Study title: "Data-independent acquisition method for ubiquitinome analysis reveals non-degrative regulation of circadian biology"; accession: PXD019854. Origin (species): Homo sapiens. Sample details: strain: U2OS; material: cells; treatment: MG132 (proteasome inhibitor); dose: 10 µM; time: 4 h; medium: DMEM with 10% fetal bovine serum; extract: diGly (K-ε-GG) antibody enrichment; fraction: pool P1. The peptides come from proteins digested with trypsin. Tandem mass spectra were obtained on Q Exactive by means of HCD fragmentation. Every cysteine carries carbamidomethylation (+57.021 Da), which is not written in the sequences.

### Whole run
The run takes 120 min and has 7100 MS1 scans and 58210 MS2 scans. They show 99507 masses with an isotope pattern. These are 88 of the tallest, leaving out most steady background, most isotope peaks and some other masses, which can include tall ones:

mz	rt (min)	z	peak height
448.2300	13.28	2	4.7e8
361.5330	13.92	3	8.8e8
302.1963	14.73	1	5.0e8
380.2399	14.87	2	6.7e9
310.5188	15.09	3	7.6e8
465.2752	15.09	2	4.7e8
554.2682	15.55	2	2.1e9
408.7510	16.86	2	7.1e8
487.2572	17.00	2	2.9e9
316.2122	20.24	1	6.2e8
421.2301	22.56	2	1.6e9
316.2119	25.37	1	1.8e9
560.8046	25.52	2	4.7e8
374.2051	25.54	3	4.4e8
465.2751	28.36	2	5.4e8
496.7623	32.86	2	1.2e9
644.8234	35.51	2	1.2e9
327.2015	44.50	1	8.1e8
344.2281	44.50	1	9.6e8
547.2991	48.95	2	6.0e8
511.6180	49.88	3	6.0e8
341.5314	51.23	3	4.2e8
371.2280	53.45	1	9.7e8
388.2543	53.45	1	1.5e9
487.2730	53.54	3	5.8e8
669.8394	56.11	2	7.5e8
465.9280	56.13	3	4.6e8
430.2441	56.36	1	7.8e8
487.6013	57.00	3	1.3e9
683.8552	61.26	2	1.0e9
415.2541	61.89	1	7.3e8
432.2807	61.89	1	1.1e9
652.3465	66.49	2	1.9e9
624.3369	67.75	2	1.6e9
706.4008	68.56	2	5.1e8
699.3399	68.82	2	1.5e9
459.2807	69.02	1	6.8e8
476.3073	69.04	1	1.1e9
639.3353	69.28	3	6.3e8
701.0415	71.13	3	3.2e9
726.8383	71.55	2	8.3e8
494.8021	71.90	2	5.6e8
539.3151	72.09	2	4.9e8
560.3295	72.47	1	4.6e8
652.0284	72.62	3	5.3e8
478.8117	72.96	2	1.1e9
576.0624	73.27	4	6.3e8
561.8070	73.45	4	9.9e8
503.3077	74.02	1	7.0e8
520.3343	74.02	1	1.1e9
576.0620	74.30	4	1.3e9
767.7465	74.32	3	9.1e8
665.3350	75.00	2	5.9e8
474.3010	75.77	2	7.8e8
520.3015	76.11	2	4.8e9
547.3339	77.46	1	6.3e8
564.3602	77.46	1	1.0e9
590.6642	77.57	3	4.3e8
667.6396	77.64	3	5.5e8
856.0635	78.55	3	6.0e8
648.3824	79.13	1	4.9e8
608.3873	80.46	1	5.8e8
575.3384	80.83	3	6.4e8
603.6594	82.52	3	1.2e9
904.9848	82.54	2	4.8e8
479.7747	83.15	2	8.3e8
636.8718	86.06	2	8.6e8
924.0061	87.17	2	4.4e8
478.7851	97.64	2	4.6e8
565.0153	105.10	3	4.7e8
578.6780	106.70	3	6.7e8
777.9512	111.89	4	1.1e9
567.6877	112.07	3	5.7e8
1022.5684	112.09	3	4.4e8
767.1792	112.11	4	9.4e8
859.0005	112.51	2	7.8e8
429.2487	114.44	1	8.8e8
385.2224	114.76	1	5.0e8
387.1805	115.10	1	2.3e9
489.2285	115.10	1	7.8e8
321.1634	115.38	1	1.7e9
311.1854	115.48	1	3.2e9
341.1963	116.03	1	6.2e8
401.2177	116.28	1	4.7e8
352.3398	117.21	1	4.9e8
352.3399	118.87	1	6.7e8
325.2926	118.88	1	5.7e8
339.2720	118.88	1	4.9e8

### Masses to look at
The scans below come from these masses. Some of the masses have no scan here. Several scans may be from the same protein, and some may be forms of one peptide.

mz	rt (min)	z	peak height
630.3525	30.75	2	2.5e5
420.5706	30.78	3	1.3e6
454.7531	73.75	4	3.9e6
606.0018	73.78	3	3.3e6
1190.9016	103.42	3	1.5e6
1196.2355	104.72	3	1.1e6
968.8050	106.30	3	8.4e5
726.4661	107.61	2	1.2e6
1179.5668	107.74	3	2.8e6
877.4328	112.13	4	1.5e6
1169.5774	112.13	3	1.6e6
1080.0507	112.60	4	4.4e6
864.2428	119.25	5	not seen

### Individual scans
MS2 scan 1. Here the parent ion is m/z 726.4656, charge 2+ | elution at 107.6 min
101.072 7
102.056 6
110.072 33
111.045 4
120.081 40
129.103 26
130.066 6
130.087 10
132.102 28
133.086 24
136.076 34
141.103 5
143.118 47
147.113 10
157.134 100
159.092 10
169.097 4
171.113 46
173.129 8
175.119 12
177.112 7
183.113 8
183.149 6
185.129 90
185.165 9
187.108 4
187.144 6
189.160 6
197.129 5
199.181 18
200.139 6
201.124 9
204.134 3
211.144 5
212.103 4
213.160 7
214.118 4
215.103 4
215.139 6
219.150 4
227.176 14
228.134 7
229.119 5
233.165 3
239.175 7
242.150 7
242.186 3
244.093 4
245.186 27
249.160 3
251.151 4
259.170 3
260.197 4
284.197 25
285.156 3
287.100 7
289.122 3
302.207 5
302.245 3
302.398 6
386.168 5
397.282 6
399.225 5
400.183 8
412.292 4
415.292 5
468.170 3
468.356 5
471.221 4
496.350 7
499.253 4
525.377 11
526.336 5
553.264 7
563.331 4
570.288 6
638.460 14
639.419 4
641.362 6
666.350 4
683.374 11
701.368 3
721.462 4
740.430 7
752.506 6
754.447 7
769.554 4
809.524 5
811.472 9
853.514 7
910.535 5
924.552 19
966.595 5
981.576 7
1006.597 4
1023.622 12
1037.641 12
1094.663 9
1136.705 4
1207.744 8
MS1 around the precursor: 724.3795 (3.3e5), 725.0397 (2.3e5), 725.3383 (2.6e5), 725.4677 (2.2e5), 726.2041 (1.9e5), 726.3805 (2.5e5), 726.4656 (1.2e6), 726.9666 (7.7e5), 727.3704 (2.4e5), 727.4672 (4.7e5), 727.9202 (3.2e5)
Interpreted peaks: 132.102 y1 +I, 245.186 y2 +L, 302.207 y3 +G, 415.292 y4 +L, 769.554 y7 +KLI, 185.129 b2 +AI, 284.197 b3 +V, 399.225 b4 +D, 570.288 b6 +GN, 683.374 b7 +L, 811.472 b8 +K, 924.552 b9 +L, 1037.641 b10 +I, 1207.744 b12 +LG, 227.176 y2-H2O, 397.282 y4-H2O, 553.264 b6-NH3, 666.350 b7-NH3, 157.134 a2, 285.156 int. GNL, 287.100 int. DGN, 386.168 int. VDGN, 400.183 int. DGNL, 468.356 int. LKLI
Proposed peptide: AIVDGNLKLILGLI, 99%
From: Filamin-A (FLNA, P21333) (or a close relative)

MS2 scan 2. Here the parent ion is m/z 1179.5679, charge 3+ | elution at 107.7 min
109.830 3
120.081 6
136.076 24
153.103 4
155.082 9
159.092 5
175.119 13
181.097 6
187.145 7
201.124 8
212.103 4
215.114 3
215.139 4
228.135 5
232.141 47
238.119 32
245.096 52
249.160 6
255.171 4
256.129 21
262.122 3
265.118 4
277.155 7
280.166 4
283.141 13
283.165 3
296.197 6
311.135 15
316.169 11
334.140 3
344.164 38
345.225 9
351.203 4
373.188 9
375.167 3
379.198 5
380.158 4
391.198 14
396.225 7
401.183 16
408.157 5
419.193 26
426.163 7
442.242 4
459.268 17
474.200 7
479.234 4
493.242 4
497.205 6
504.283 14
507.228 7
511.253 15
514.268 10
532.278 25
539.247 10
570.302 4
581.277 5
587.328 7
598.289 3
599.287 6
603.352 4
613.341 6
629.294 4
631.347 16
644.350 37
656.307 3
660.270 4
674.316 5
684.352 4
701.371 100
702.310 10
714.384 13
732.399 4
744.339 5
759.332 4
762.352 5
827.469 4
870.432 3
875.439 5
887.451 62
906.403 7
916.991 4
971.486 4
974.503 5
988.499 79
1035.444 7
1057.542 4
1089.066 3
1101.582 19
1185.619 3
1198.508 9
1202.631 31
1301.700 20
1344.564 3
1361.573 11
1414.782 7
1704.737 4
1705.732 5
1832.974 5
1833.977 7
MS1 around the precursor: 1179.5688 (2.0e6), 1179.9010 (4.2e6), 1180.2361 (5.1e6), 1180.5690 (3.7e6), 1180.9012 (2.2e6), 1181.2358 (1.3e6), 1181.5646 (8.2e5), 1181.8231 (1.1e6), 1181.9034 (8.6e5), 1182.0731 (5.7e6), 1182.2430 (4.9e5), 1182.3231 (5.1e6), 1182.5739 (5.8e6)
Interpreted peaks: 175.119 y1 +R, 232.141 y2 +G, 345.225 y3 +I, 459.268 y4 +N, 587.328 y5 +Q, 644.350 y6 +G, 701.371 y7 +G, 887.451 y8 +W, 988.499 y9 +T, 1101.582 y10 +I, 1202.631 y11 +T, 1301.700 y12 +V, 1414.782 y13 +I, 1832.974 y17, 916.991 y17++, 539.247 b6, 702.310 b7 +Y, 759.332 b8 +G, 906.403 b9 +F, 1035.444 b10 +E, 1198.508 b11 +Y, 1361.573 b12 +Y, 1704.737 b15 +PM[Oxidation]V, 215.114 y2-NH3, 442.242 y4-NH3, 570.302 y5-NH3, 870.432 y8-NH3, 201.124 a2, 511.253 a6, 674.316 a7, 155.082 int. PG, 187.145 int. TI-CO, 215.139 int. TI, 228.135 int. NI, 238.119 int. PGT-H2O, 245.096 int. PM[Oxidation], 249.160 int. YI-CO, 256.129 int. PGT, 265.118 int. TY, 277.155 int. YI, 311.135 int. GD[Dehydrated]GV, 334.140 int. GFE, 344.164 int. PM[Oxidation]V, 401.183 int. M[Oxidation]VPG, 408.157 int. YPM[Oxidation], 419.193 int. PGTY, 497.205 int. YGFE, 507.228 int. YPM[Oxidation]V, 532.278 int. PGTYI, 599.287 int. PM[Oxidation]VPGT, 631.347 int. PGTYIV, 120.081 F immonium, 136.076 Y immonium, 159.092 W immonium, 1705.732 b15 iso1, 1833.977 y17 iso1
Proposed peptide: DLGD[Dehydrated]GVYGFEYYPM[Oxidation]VPGTYIVTITWGGQNIGR, 40%; alternatively D[Dehydrated]LGDGVYGFEYYPM[Oxidation]VPGTYIVTITWGGQNIGR, 40%
Positional isomers that this scan does not fully resolve.
From: Filamin-A (FLNA, P21333)

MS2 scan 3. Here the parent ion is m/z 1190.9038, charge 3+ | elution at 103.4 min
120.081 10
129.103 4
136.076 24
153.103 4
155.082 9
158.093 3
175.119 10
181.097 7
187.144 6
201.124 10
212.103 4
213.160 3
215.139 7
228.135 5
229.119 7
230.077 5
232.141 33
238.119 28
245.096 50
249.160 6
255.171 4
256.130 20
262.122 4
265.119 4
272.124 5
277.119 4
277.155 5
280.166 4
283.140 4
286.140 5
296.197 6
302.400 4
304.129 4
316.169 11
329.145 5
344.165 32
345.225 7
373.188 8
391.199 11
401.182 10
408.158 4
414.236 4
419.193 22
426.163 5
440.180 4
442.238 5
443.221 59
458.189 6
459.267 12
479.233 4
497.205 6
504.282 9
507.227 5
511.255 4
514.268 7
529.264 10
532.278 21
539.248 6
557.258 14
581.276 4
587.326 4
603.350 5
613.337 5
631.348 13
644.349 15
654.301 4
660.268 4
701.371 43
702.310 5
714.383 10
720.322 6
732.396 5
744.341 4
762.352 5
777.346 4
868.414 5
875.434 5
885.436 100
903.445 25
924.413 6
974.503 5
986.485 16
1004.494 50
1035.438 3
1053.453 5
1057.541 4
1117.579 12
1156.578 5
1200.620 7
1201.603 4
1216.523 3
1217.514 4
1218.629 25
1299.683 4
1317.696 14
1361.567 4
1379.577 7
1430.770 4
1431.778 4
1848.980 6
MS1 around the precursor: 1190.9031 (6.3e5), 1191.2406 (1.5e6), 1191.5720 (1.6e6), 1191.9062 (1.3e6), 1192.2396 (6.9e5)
Interpreted peaks: 175.119 y1 +R, 232.141 y2 +G, 345.225 y3 +I, 459.267 y4 +N, 587.326 y5 +Q, 644.349 y6 +G, 701.371 y7 +G, 903.445 y8 +W[Oxidation], 1004.494 y9 +T, 1117.579 y10 +I, 1218.629 y11 +T, 1317.696 y12 +V, 1430.770 y13 +I, 1848.980 y17, 229.119 b2 +DL, 286.140 b3 +G, 458.189 b5 +DG, 557.258 b6 +V, 720.322 b7 +Y, 777.346 b8 +G, 924.413 b9 +F, 1053.453 b10 +E, 1216.523 b11 +Y, 1379.577 b12 +Y, 158.093 y1-NH3, 442.238 y4-NH3, 986.485 y9-H2O, 1200.620 y11-H2O, 1201.603 y11-NH3, 1299.683 y12-H2O, 440.180 b5-H2O, 539.248 b6-H2O, 702.310 b7-H2O, 1035.438 b10-H2O, 1361.567 b12-H2O, 201.124 a2, 529.264 a6, 155.082 int. PG, 187.144 int. TI-CO, 213.160 int. IV, 215.139 int. TI, 228.135 int. NI, 230.077 int. GDG, 238.119 int. PGT-H2O, 245.096 int. PM[Oxidation], 249.160 int. YI-CO, 256.130 int. PGT, 265.119 int. TY, 272.124 int. DGV, 277.119 int. FE, 277.155 int. YI, 304.129 int. TW[Oxidation], 329.145 int. GDGV, 344.165 int. PM[Oxidation]V, 408.158 int. YPM[Oxidation], 419.193 int. PGTY, 497.205 int. YGFE, 507.227 int. YPM[Oxidation]V, 532.278 int. PGTYI, 631.348 int. PGTYIV, 120.081 F immonium, 136.076 Y immonium, 1431.778 y13 iso1
Proposed peptide: DLGDGVYGFEYYPM[Oxidation]VPGTYIVTITW[Oxidation]GGQNIGR, 85%
From: Filamin-A (FLNA, P21333)

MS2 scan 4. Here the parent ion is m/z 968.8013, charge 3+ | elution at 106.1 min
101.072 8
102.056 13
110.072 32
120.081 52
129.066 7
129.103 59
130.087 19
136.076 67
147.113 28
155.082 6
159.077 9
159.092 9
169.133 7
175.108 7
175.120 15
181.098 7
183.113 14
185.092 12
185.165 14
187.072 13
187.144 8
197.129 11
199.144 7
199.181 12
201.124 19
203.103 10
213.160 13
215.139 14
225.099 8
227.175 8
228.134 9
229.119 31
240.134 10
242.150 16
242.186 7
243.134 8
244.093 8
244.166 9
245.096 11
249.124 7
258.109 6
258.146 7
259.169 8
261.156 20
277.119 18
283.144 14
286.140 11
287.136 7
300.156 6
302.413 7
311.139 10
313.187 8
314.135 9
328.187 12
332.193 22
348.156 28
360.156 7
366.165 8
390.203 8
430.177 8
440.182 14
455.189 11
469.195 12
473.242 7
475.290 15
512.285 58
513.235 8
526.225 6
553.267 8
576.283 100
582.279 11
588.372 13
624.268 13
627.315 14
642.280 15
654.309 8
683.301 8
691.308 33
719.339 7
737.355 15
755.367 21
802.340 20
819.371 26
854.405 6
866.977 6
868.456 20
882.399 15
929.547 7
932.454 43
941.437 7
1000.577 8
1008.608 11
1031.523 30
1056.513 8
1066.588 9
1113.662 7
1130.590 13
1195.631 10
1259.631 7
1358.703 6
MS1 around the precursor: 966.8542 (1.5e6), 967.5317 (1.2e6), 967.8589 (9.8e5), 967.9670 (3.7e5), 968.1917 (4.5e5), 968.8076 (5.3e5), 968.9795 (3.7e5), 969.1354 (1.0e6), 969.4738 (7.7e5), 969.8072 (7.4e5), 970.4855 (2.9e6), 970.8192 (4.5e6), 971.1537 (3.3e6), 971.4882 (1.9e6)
Interpreted peaks: 147.113 y1 +K, 332.193 y3 +GQ, 576.283 y5 +PM[Oxidation], 691.308 y6 +D, 819.371 y7 +Q, 932.454 y8 +I, 1031.523 y9 +V, 1130.590 y10 +V, 1259.631 y11 +E, 1358.703 y12 +V, 203.103 b2 +TT, 366.165 b3 +Y, 513.235 b4 +F, 642.280 b5 +E, 755.367 b6 +I, 129.103 y1-H2O, 130.087 y1-NH3, 258.146 y2-NH3, 512.285 y5-CH4SO, 627.315 y6-CH4SO, 802.340 y7-NH3, 868.456 y8-CH4SO, 1066.588 y10-CH4SO, 1195.631 y11-CH4SO, 185.092 b2-H2O, 348.156 b3-H2O, 624.268 b5-H2O, 737.355 b6-H2O, 1056.513 b9-H2O, 175.108 a2, 129.066 int. AG, 159.077 int. GT, 185.165 int. VI-CO, 187.072 int. GE, 199.144 int. VV, 201.124 int. EV-CO, 213.160 int. VI, 215.139 int. EI-CO, 229.119 int. EV, 242.150 int. IQ, 243.134 int. EI, 244.093 int. QD, 245.096 int. PM[Oxidation], 249.124 int. FT, 277.119 int. FE, 283.144 int. YF-CO, 286.140 int. GEV, 287.136 int. GAGT, 311.139 int. YF, 328.187 int. VEV, 390.203 int. FEI, 430.177 int. PM[Oxidation]GQ, 440.182 int. YFE, 553.267 int. YFEI, 101.072 Q immonium, 102.056 E immonium, 120.081 F immonium, 136.076 Y immonium
Proposed peptide: TTYFEIFTAGAGTGEVEVVIQDPM[Oxidation]GQK, 99%
From: Filamin-A (FLNA, P21333)

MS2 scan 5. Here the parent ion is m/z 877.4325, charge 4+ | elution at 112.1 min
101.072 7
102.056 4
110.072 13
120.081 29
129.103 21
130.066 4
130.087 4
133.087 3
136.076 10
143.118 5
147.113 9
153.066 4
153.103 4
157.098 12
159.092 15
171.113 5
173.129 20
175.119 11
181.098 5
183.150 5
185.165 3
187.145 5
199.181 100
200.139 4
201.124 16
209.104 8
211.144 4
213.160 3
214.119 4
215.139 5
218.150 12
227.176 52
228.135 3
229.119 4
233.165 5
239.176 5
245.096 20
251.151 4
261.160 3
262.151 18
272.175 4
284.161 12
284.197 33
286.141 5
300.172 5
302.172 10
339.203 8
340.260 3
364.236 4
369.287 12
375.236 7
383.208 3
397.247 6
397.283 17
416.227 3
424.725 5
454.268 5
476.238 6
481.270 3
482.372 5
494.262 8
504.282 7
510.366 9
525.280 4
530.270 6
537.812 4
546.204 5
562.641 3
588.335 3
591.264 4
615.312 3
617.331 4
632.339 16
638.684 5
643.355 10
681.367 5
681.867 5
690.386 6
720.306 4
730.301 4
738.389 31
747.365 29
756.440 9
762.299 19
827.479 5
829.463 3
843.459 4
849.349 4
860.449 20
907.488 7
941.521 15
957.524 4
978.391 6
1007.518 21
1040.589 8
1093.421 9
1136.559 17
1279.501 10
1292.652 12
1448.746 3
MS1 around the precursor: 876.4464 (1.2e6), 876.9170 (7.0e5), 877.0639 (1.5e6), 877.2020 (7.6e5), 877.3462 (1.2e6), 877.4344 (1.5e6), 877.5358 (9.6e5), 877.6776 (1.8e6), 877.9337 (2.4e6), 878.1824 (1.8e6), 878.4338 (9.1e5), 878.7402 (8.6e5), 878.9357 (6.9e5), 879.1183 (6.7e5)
Interpreted peaks: 147.113 y1 +K, 218.150 y2 +A, 476.238 y4 +EE, 591.264 y5 +D, 720.306 y6 +E, 849.349 y7 +E, 978.391 y8 +E, 1093.421 y9 +D, 1279.501 y10 +W, 762.299 y12++ +PM[Oxidation], 227.176 b2 +LI, 340.260 b3 +L, 397.283 b4 +G, 510.366 b5 +L, 129.103 y1-H2O, 130.087 y1-NH3, 200.139 y2-H2O, 201.124 y2-NH3, 730.301 y12-CH4SO++, 199.181 a2, 369.287 a4, 482.372 a5, 284.197 int. ILG, 364.236 int. ILH, 546.204 int. PM[Oxidation]WD, 102.056 E immonium, 110.072 H immonium, 136.076 Y immonium, 159.092 W immonium
Proposed peptide: LILGLIWTLILHYSISM[Oxidation]PM[Oxidation]WDEEEDEEAK, 99%
From: Filamin-A (FLNA, P21333)

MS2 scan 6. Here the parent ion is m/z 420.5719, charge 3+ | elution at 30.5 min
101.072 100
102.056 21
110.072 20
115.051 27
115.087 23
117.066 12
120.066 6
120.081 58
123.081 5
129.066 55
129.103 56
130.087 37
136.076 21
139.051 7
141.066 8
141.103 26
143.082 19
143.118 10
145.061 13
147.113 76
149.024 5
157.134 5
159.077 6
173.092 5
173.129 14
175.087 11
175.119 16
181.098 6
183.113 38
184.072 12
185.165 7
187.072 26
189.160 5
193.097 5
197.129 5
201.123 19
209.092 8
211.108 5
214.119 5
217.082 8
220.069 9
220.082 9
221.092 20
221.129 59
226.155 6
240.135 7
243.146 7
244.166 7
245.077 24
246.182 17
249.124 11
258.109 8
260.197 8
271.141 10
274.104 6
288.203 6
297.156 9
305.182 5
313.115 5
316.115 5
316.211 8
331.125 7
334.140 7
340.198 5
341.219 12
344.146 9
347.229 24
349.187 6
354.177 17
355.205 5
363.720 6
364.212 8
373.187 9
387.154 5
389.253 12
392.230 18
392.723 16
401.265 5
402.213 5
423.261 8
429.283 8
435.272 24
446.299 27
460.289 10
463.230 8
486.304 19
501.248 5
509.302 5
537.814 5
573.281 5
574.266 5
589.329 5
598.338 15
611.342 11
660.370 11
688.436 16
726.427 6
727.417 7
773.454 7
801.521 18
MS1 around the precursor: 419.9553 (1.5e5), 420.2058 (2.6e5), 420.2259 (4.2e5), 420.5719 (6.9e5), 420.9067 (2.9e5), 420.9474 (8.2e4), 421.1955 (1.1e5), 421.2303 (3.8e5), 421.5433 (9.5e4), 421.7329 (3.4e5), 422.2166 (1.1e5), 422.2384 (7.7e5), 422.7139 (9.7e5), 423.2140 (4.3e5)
Interpreted peaks: 147.113 y1 +K, 246.182 y2 +V, 347.229 y3 +T, 446.299 y4 +V, 688.436 y5 +K[GG], 801.521 y6 +L, 401.265 y6++, 537.814 y9++ +SGE, 129.066 b2 +GA, 129.103 y1-H2O, 130.087 y1-NH3, 101.072 a2, 274.104 int. SGE, 331.125 int. GSGE, 102.056 E immonium
Proposed peptide: GAGSGELK[GG]VTVK, 99%
From: Filamin-A (FLNA, P21333) (or a close relative)

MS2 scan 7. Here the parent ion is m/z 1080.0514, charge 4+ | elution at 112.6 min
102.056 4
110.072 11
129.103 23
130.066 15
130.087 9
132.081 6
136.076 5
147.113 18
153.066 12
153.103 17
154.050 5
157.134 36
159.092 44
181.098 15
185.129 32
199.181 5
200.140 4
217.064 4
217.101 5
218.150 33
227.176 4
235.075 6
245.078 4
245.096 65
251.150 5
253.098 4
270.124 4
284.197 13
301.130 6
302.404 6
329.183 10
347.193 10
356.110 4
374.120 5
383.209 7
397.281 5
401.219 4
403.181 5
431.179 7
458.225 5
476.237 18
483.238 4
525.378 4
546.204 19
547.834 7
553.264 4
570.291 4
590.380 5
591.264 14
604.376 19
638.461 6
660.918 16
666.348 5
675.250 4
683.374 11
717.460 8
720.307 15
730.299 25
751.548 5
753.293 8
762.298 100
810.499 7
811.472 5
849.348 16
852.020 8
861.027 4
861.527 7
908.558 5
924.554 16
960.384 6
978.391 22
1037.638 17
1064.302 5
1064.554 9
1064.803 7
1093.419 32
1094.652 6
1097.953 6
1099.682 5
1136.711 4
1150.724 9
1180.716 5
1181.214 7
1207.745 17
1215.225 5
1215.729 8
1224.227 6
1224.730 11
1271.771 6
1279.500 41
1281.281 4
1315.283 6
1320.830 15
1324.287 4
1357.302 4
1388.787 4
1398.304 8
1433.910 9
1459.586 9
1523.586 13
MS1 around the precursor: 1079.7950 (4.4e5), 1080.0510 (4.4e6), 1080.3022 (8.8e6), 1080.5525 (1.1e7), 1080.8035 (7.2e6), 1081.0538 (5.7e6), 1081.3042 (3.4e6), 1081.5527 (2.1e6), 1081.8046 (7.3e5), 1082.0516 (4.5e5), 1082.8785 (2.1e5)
Relative to scan 5, the neutral mass is about 810.48 Da heavier. Shared peaks include scan 5's y4, y5, y6, y7, y8, y9, y10 and y12++. Shifted by that mass: scan 5's b2 to 1037.638 (b10 here), b3 to 1150.724 (b11 here), b4 to 1207.745 (b12 here), b5 to 1320.830 (b13 here).
Interpreted peaks: 147.113 y1 +K, 218.150 y2 +A, 347.193 y3 +E, 476.237 y4 +E, 591.264 y5 +D, 720.307 y6 +E, 849.348 y7 +E, 978.391 y8 +E, 1093.419 y9 +D, 1279.500 y10 +W, 1523.586 y12 +PM[Oxidation], 762.298 y12++, 185.129 b2 +AI, 284.197 b3 +V, 570.291 b6 +DGN, 683.374 b7 +L, 811.472 b8 +K, 924.554 b9 +L, 1037.638 b10 +I, 1150.724 b11 +L, 1207.745 b12 +G, 604.376 b12++, 1320.830 b13 +L, 660.918 b13++, 1433.910 b14 +I, 717.460 b14++, 810.499 b15++ +W, 861.027 b16++ +T, 1180.716 b21++, 1224.227 b22++ +S, 1324.287 b24++ +IS, 129.103 y1-H2O, 130.087 y1-NH3, 200.140 y2-H2O, 329.183 y3-H2O, 458.225 y4-H2O, 960.384 y8-H2O, 1459.586 y12-CH4SO, 730.299 y12-CH4SO++, 553.264 b6-NH3, 666.348 b7-NH3, 852.020 b16-H2O++, 908.558 b17-H2O++, 1215.225 b22-H2O++, 1271.771 b23-H2O++, 1315.283 b24-H2O++, 1388.787 b25-H2O++, 157.134 a2, 199.181 int. LI-CO, 217.064 int. SM[Oxidation]-H2O, 217.101 int. M[Oxidation]P-CO, 227.176 int. LI, 235.075 int. SM[Oxidation], 245.078 int. DE, 245.096 int. M[Oxidation]P, 251.150 int. LH, 301.130 int. HY, 356.110 int. DEE-H2O, 374.120 int. DEE, 383.209 int. IWT-H2O, 397.281 int. LILG, 401.219 int. IWT, 431.179 int. PM[Oxidation]W, 546.204 int. PM[Oxidation]WD, 675.250 int. PM[Oxidation]WDE, 102.056 E immonium, 110.072 H immonium, 136.076 Y immonium, 159.092 W immonium, 861.527 b16++ iso1, 1181.214 b21++ iso1, 1215.729 b22-H2O++ iso1, 1224.730 b22++ iso1
Proposed peptide: AIVDGNLKLILGLIWTLILHYSISM[Oxidation]PM[Oxidation]WDEEEDEEAK, 99%
From: Filamin-A (FLNA, P21333)

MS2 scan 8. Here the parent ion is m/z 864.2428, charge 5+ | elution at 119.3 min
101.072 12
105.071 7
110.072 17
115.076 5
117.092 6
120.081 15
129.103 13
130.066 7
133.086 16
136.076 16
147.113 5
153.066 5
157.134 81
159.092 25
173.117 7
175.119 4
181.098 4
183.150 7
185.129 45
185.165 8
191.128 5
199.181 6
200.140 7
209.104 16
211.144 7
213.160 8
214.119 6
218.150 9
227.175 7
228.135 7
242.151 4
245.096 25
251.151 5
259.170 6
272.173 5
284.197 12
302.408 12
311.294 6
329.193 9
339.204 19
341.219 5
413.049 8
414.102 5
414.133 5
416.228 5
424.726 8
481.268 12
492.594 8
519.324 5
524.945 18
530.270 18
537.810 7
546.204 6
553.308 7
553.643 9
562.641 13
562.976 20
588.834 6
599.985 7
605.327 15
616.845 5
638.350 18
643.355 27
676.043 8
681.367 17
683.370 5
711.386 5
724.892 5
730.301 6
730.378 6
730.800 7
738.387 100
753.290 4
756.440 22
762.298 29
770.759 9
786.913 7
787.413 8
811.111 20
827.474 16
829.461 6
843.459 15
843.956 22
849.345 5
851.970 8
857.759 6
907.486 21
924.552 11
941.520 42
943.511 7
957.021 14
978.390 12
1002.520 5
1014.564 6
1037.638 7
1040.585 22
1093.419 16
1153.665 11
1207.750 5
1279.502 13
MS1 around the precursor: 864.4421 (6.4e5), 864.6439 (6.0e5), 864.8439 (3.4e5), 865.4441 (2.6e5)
Same neutral mass as scan 7, at another charge, but 7 min later. The peaks in common include that scan's b12, y1, y2, y7, y8, y9, y10 and y12++.
Interpreted peaks: 147.113 y1 +K, 218.150 y2 +A, 849.345 y7, 978.390 y8 +E, 1093.419 y9 +D, 1279.502 y10 +W, 762.298 y12++ +PM[Oxidation], 185.129 b2 +AI, 284.197 b3 +V, 683.370 b7, 924.552 b9 +KL, 1037.638 b10 +I, 519.324 b10++, 1207.750 b12 +LG, 129.103 y1-H2O, 200.140 y2-H2O, 730.301 y12-CH4SO++, 157.134 a2, 546.204 int. PM[Oxidation]WD, 110.072 H immonium, 136.076 Y immonium, 159.092 W immonium, 730.800 y12-CH4SO++ iso1
Proposed peptide: AIVDGNLKLILGLIWTLILHYSISM[Oxidation]PM[Oxidation]WDEEEDEEAK, 90%
From: Filamin-A (FLNA, P21333)

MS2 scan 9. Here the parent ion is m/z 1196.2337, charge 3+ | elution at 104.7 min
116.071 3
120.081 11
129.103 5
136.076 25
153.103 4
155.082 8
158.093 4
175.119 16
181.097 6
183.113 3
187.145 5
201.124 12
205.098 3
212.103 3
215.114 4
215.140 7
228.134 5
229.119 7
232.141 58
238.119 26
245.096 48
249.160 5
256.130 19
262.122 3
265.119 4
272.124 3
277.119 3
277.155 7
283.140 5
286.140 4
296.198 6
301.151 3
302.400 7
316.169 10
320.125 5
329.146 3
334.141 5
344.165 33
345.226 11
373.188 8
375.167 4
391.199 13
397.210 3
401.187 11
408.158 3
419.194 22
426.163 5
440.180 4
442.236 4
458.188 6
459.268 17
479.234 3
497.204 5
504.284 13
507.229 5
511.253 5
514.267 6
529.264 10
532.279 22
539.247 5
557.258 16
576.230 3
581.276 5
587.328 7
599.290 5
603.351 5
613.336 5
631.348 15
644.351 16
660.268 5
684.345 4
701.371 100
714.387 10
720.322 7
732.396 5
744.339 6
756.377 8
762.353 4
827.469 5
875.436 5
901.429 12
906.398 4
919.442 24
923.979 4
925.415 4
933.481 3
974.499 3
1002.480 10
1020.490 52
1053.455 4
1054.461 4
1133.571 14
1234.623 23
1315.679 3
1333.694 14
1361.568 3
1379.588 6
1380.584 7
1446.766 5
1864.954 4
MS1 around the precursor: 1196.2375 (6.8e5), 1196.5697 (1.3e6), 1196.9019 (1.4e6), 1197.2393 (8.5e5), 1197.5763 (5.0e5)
Compared with scan 3, this peptide measures about 15.99 Da heavier. Shared peaks include that scan's b12, y1, y2, y3, y4, y5, y6 and y7. Shifted by that mass: scan 3's y8 to 919.442, y9 to 1020.490, y10 to 1133.571, y11 to 1234.623, y12 to 1333.694.
Interpreted peaks: 175.119 y1 +R, 232.141 y2 +G, 345.226 y3 +I, 459.268 y4 +N, 587.328 y5 +Q, 644.351 y6 +G, 701.371 y7 +G, 919.442 y8 +W[Dioxidation], 1020.490 y9 +T, 1133.571 y10 +I, 1234.623 y11 +T, 1333.694 y12 +V, 1446.766 y13 +I, 1864.954 y17, 229.119 b2 +DL, 286.140 b3 +G, 458.188 b5 +DG, 557.258 b6 +V, 720.322 b7 +Y, 1053.455 b10 +GFE, 1379.588 b12 +YY, 158.093 y1-NH3, 215.114 y2-NH3, 684.345 y7-NH3, 1002.480 y9-H2O, 1315.679 y12-H2O, 923.979 y17-H2O++, 440.180 b5-H2O, 539.247 b6-H2O, 906.398 b9-H2O, 1361.568 b12-H2O, 201.124 a2, 529.264 a6, 155.082 int. PG, 187.145 int. TI-CO, 205.098 int. GF, 215.140 int. TI, 228.134 int. NI, 238.119 int. PGT-H2O, 245.096 int. PM[Oxidation], 249.160 int. YI-CO, 256.130 int. PGT, 265.119 int. TY, 272.124 int. DGV, 277.119 int. FE, 277.155 int. YI, 320.125 int. TW[Dioxidation], 329.146 int. GDGV, 334.141 int. GFE, 344.165 int. PM[Oxidation]V, 401.187 int. M[Oxidation]VPG, 408.158 int. YPM[Oxidation], 419.194 int. PGTY, 497.204 int. YGFE, 507.229 int. YPM[Oxidation]V, 532.279 int. PGTYI, 599.290 int. PM[Oxidation]VPGT, 631.348 int. PGTYIV, 120.081 F immonium, 136.076 Y immonium, 1054.461 b10 iso1, 1380.584 b12 iso1
Proposed peptide: DLGDGVYGFEYYPM[Oxidation]VPGTYIVTITW[Dioxidation]GGQNIGR, 85%
From: Filamin-A (FLNA, P21333)

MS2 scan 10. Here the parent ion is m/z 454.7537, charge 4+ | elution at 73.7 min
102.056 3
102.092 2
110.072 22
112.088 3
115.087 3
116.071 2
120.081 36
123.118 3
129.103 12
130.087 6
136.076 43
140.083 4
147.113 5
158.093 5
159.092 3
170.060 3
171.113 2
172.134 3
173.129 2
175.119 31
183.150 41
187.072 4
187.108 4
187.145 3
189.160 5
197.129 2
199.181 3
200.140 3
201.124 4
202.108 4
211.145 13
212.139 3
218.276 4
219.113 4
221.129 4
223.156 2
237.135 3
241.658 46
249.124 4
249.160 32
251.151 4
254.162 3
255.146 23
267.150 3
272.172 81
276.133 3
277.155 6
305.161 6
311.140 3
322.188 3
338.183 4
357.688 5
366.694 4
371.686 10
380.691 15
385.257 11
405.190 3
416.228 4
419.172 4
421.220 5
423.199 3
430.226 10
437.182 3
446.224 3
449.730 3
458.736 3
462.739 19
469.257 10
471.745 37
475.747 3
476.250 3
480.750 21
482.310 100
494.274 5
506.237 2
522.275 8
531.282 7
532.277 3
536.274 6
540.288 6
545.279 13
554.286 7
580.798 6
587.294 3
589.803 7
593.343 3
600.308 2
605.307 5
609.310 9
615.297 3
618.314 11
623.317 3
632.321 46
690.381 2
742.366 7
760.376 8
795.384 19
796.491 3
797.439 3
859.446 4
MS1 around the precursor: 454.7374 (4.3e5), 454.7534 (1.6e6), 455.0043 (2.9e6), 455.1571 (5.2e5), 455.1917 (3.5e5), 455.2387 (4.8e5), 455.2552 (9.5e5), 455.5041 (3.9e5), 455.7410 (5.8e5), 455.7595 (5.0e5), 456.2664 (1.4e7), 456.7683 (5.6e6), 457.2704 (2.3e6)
Interpreted peaks: 175.119 y1 +R, 272.172 y2 +P, 385.257 y3 +I, 482.310 y4 +P, 241.658 y4++, 187.072 b2 +EG, 423.199 b4 +VH, 623.317 b6 +TV, 760.376 b7 +H, 380.691 b7++, 859.446 b8 +V, 430.226 b8++, 480.750 b9++ +T, 554.286 b10++ +F, 589.803 b11++ +A, 618.314 b12++ +G, 158.093 y1-NH3, 254.162 y2-H2O, 255.146 y2-NH3, 405.190 b4-H2O, 506.237 b5-H2O, 605.307 b6-H2O, 742.366 b7-H2O, 371.686 b7-H2O++, 421.220 b8-H2O++, 471.745 b9-H2O++, 545.279 b10-H2O++, 580.798 b11-H2O++, 609.310 b12-H2O++, 102.056 a1, 173.129 int. TV-CO, 183.150 int. PI-CO, 197.129 int. VP, 201.124 int. TV, 211.145 int. PI, 219.113 int. FA, 221.129 int. TF-CO, 237.135 int. VH, 249.124 int. TF, 276.133 int. FAG, 338.183 int. VHT, 110.072 H immonium, 112.088 R-NH3 immonium, 120.081 F immonium
Proposed peptide: EGVHTVHVTFAGVPIPR, 99%
From: Filamin-A (FLNA, P21333)

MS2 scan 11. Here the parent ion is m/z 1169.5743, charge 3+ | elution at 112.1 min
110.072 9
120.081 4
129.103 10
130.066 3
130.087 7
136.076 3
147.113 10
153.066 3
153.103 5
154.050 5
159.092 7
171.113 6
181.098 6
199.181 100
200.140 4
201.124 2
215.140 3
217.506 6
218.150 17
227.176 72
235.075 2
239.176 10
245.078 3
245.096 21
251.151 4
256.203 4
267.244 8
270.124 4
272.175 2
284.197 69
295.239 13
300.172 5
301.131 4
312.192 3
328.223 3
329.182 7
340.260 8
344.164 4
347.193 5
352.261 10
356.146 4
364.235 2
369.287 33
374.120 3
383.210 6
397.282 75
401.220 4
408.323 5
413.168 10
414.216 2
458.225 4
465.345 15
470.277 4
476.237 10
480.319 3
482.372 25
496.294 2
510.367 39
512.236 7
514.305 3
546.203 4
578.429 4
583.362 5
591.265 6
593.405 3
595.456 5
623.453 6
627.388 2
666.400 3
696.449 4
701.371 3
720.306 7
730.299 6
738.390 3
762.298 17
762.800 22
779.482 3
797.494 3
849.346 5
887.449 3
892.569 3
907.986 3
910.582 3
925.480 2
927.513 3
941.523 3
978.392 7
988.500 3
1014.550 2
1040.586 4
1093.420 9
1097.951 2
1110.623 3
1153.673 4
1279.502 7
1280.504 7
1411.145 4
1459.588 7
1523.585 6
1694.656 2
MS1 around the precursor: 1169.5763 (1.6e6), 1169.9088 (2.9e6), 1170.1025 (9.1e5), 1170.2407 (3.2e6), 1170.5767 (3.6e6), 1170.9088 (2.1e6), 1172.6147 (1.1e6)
Same neutral mass as scan 5, in a different charge state and at about the same time. Shared peaks include scan 5's y4, y5, y6, y7, y8, y9, y10 and y12++.
Interpreted peaks: 147.113 y1 +K, 218.150 y2 +A, 347.193 y3 +E, 476.237 y4 +E, 591.265 y5 +D, 720.306 y6 +E, 849.346 y7 +E, 978.392 y8 +E, 1093.420 y9 +D, 1279.502 y10 +W, 1523.585 y12 +PM[Oxidation], 762.298 y12++, 227.176 b2 +LI, 340.260 b3 +L, 397.282 b4 +G, 510.367 b5 +L, 623.453 b6 +I, 910.582 b8 +WT, 129.103 y1-H2O, 130.087 y1-NH3, 200.140 y2-H2O, 201.124 y2-NH3, 329.182 y3-H2O, 458.225 y4-H2O, 1459.588 y12-CH4SO, 730.299 y12-CH4SO++, 892.569 b8-H2O, 199.181 a2, 369.287 a4, 482.372 a5, 595.456 a6, 171.113 int. LG, 215.140 int. TL, 235.075 int. SM[Oxidation], 245.078 int. DE, 245.096 int. M[Oxidation]P, 251.151 int. LH, 272.175 int. IW-CO, 284.197 int. ILG, 300.172 int. IW, 301.131 int. HY, 328.223 int. TLI, 364.235 int. ILH, 374.120 int. DEE, 383.210 int. IWT-H2O, 401.220 int. IWT, 414.216 int. LHY, 470.277 int. GLIW, 514.305 int. LIWT, 546.203 int. PM[Oxidation]WD, 110.072 H immonium, 136.076 Y immonium, 159.092 W immonium, 762.800 y12++ iso1, 1280.504 y10 iso1
Proposed peptide: LILGLIWTLILHYSISM[Oxidation]PM[Oxidation]WDEEEDEEAK, 99%
From: Filamin-A (FLNA, P21333)

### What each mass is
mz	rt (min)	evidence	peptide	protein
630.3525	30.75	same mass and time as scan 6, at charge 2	GAGSGELK[GG]VTVK	FLNA (or a close relative)
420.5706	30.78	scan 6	GAGSGELK[GG]VTVK	FLNA (or a close relative)
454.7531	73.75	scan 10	EGVHTVHVTFAGVPIPR	FLNA
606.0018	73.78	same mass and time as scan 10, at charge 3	EGVHTVHVTFAGVPIPR	FLNA
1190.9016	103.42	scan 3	DLGDGVYGFEYYPM[Oxidation]VPGTYIVTITW[Oxidation]GGQNIGR	FLNA
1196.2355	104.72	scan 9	DLGDGVYGFEYYPM[Oxidation]VPGTYIVTITW[Dioxidation]GGQNIGR	FLNA
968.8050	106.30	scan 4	TTYFEIFTAGAGTGEVEVVIQDPM[Oxidation]GQK	FLNA
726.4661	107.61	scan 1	AIVDGNLKLILGLI	FLNA (or a close relative)
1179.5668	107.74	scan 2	DLGD[Dehydrated]GVYGFEYYPM[Oxidation]VPGTYIVTITWGGQNIGR (site uncertain)	FLNA
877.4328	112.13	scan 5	LILGLIWTLILHYSISM[Oxidation]PM[Oxidation]WDEEEDEEAK	FLNA
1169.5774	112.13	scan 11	LILGLIWTLILHYSISM[Oxidation]PM[Oxidation]WDEEEDEEAK	FLNA
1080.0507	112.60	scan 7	AIVDGNLKLILGLIWTLILHYSISM[Oxidation]PM[Oxidation]WDEEEDEEAK	FLNA
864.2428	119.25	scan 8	AIVDGNLKLILGLIWTLILHYSISM[Oxidation]PM[Oxidation]WDEEEDEEAK	FLNA

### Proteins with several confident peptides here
- Scans 1, 2, 3, 4, 5, 6, 7, 8, 9, 10 and 11: 7 peptides of Filamin-A (FLNA, P21333). These scans cover residues 128-164, 401-427, 451-467, 509-520 and 532-563 of its 2647 residues. 2 of the peptides could also come from a close relative.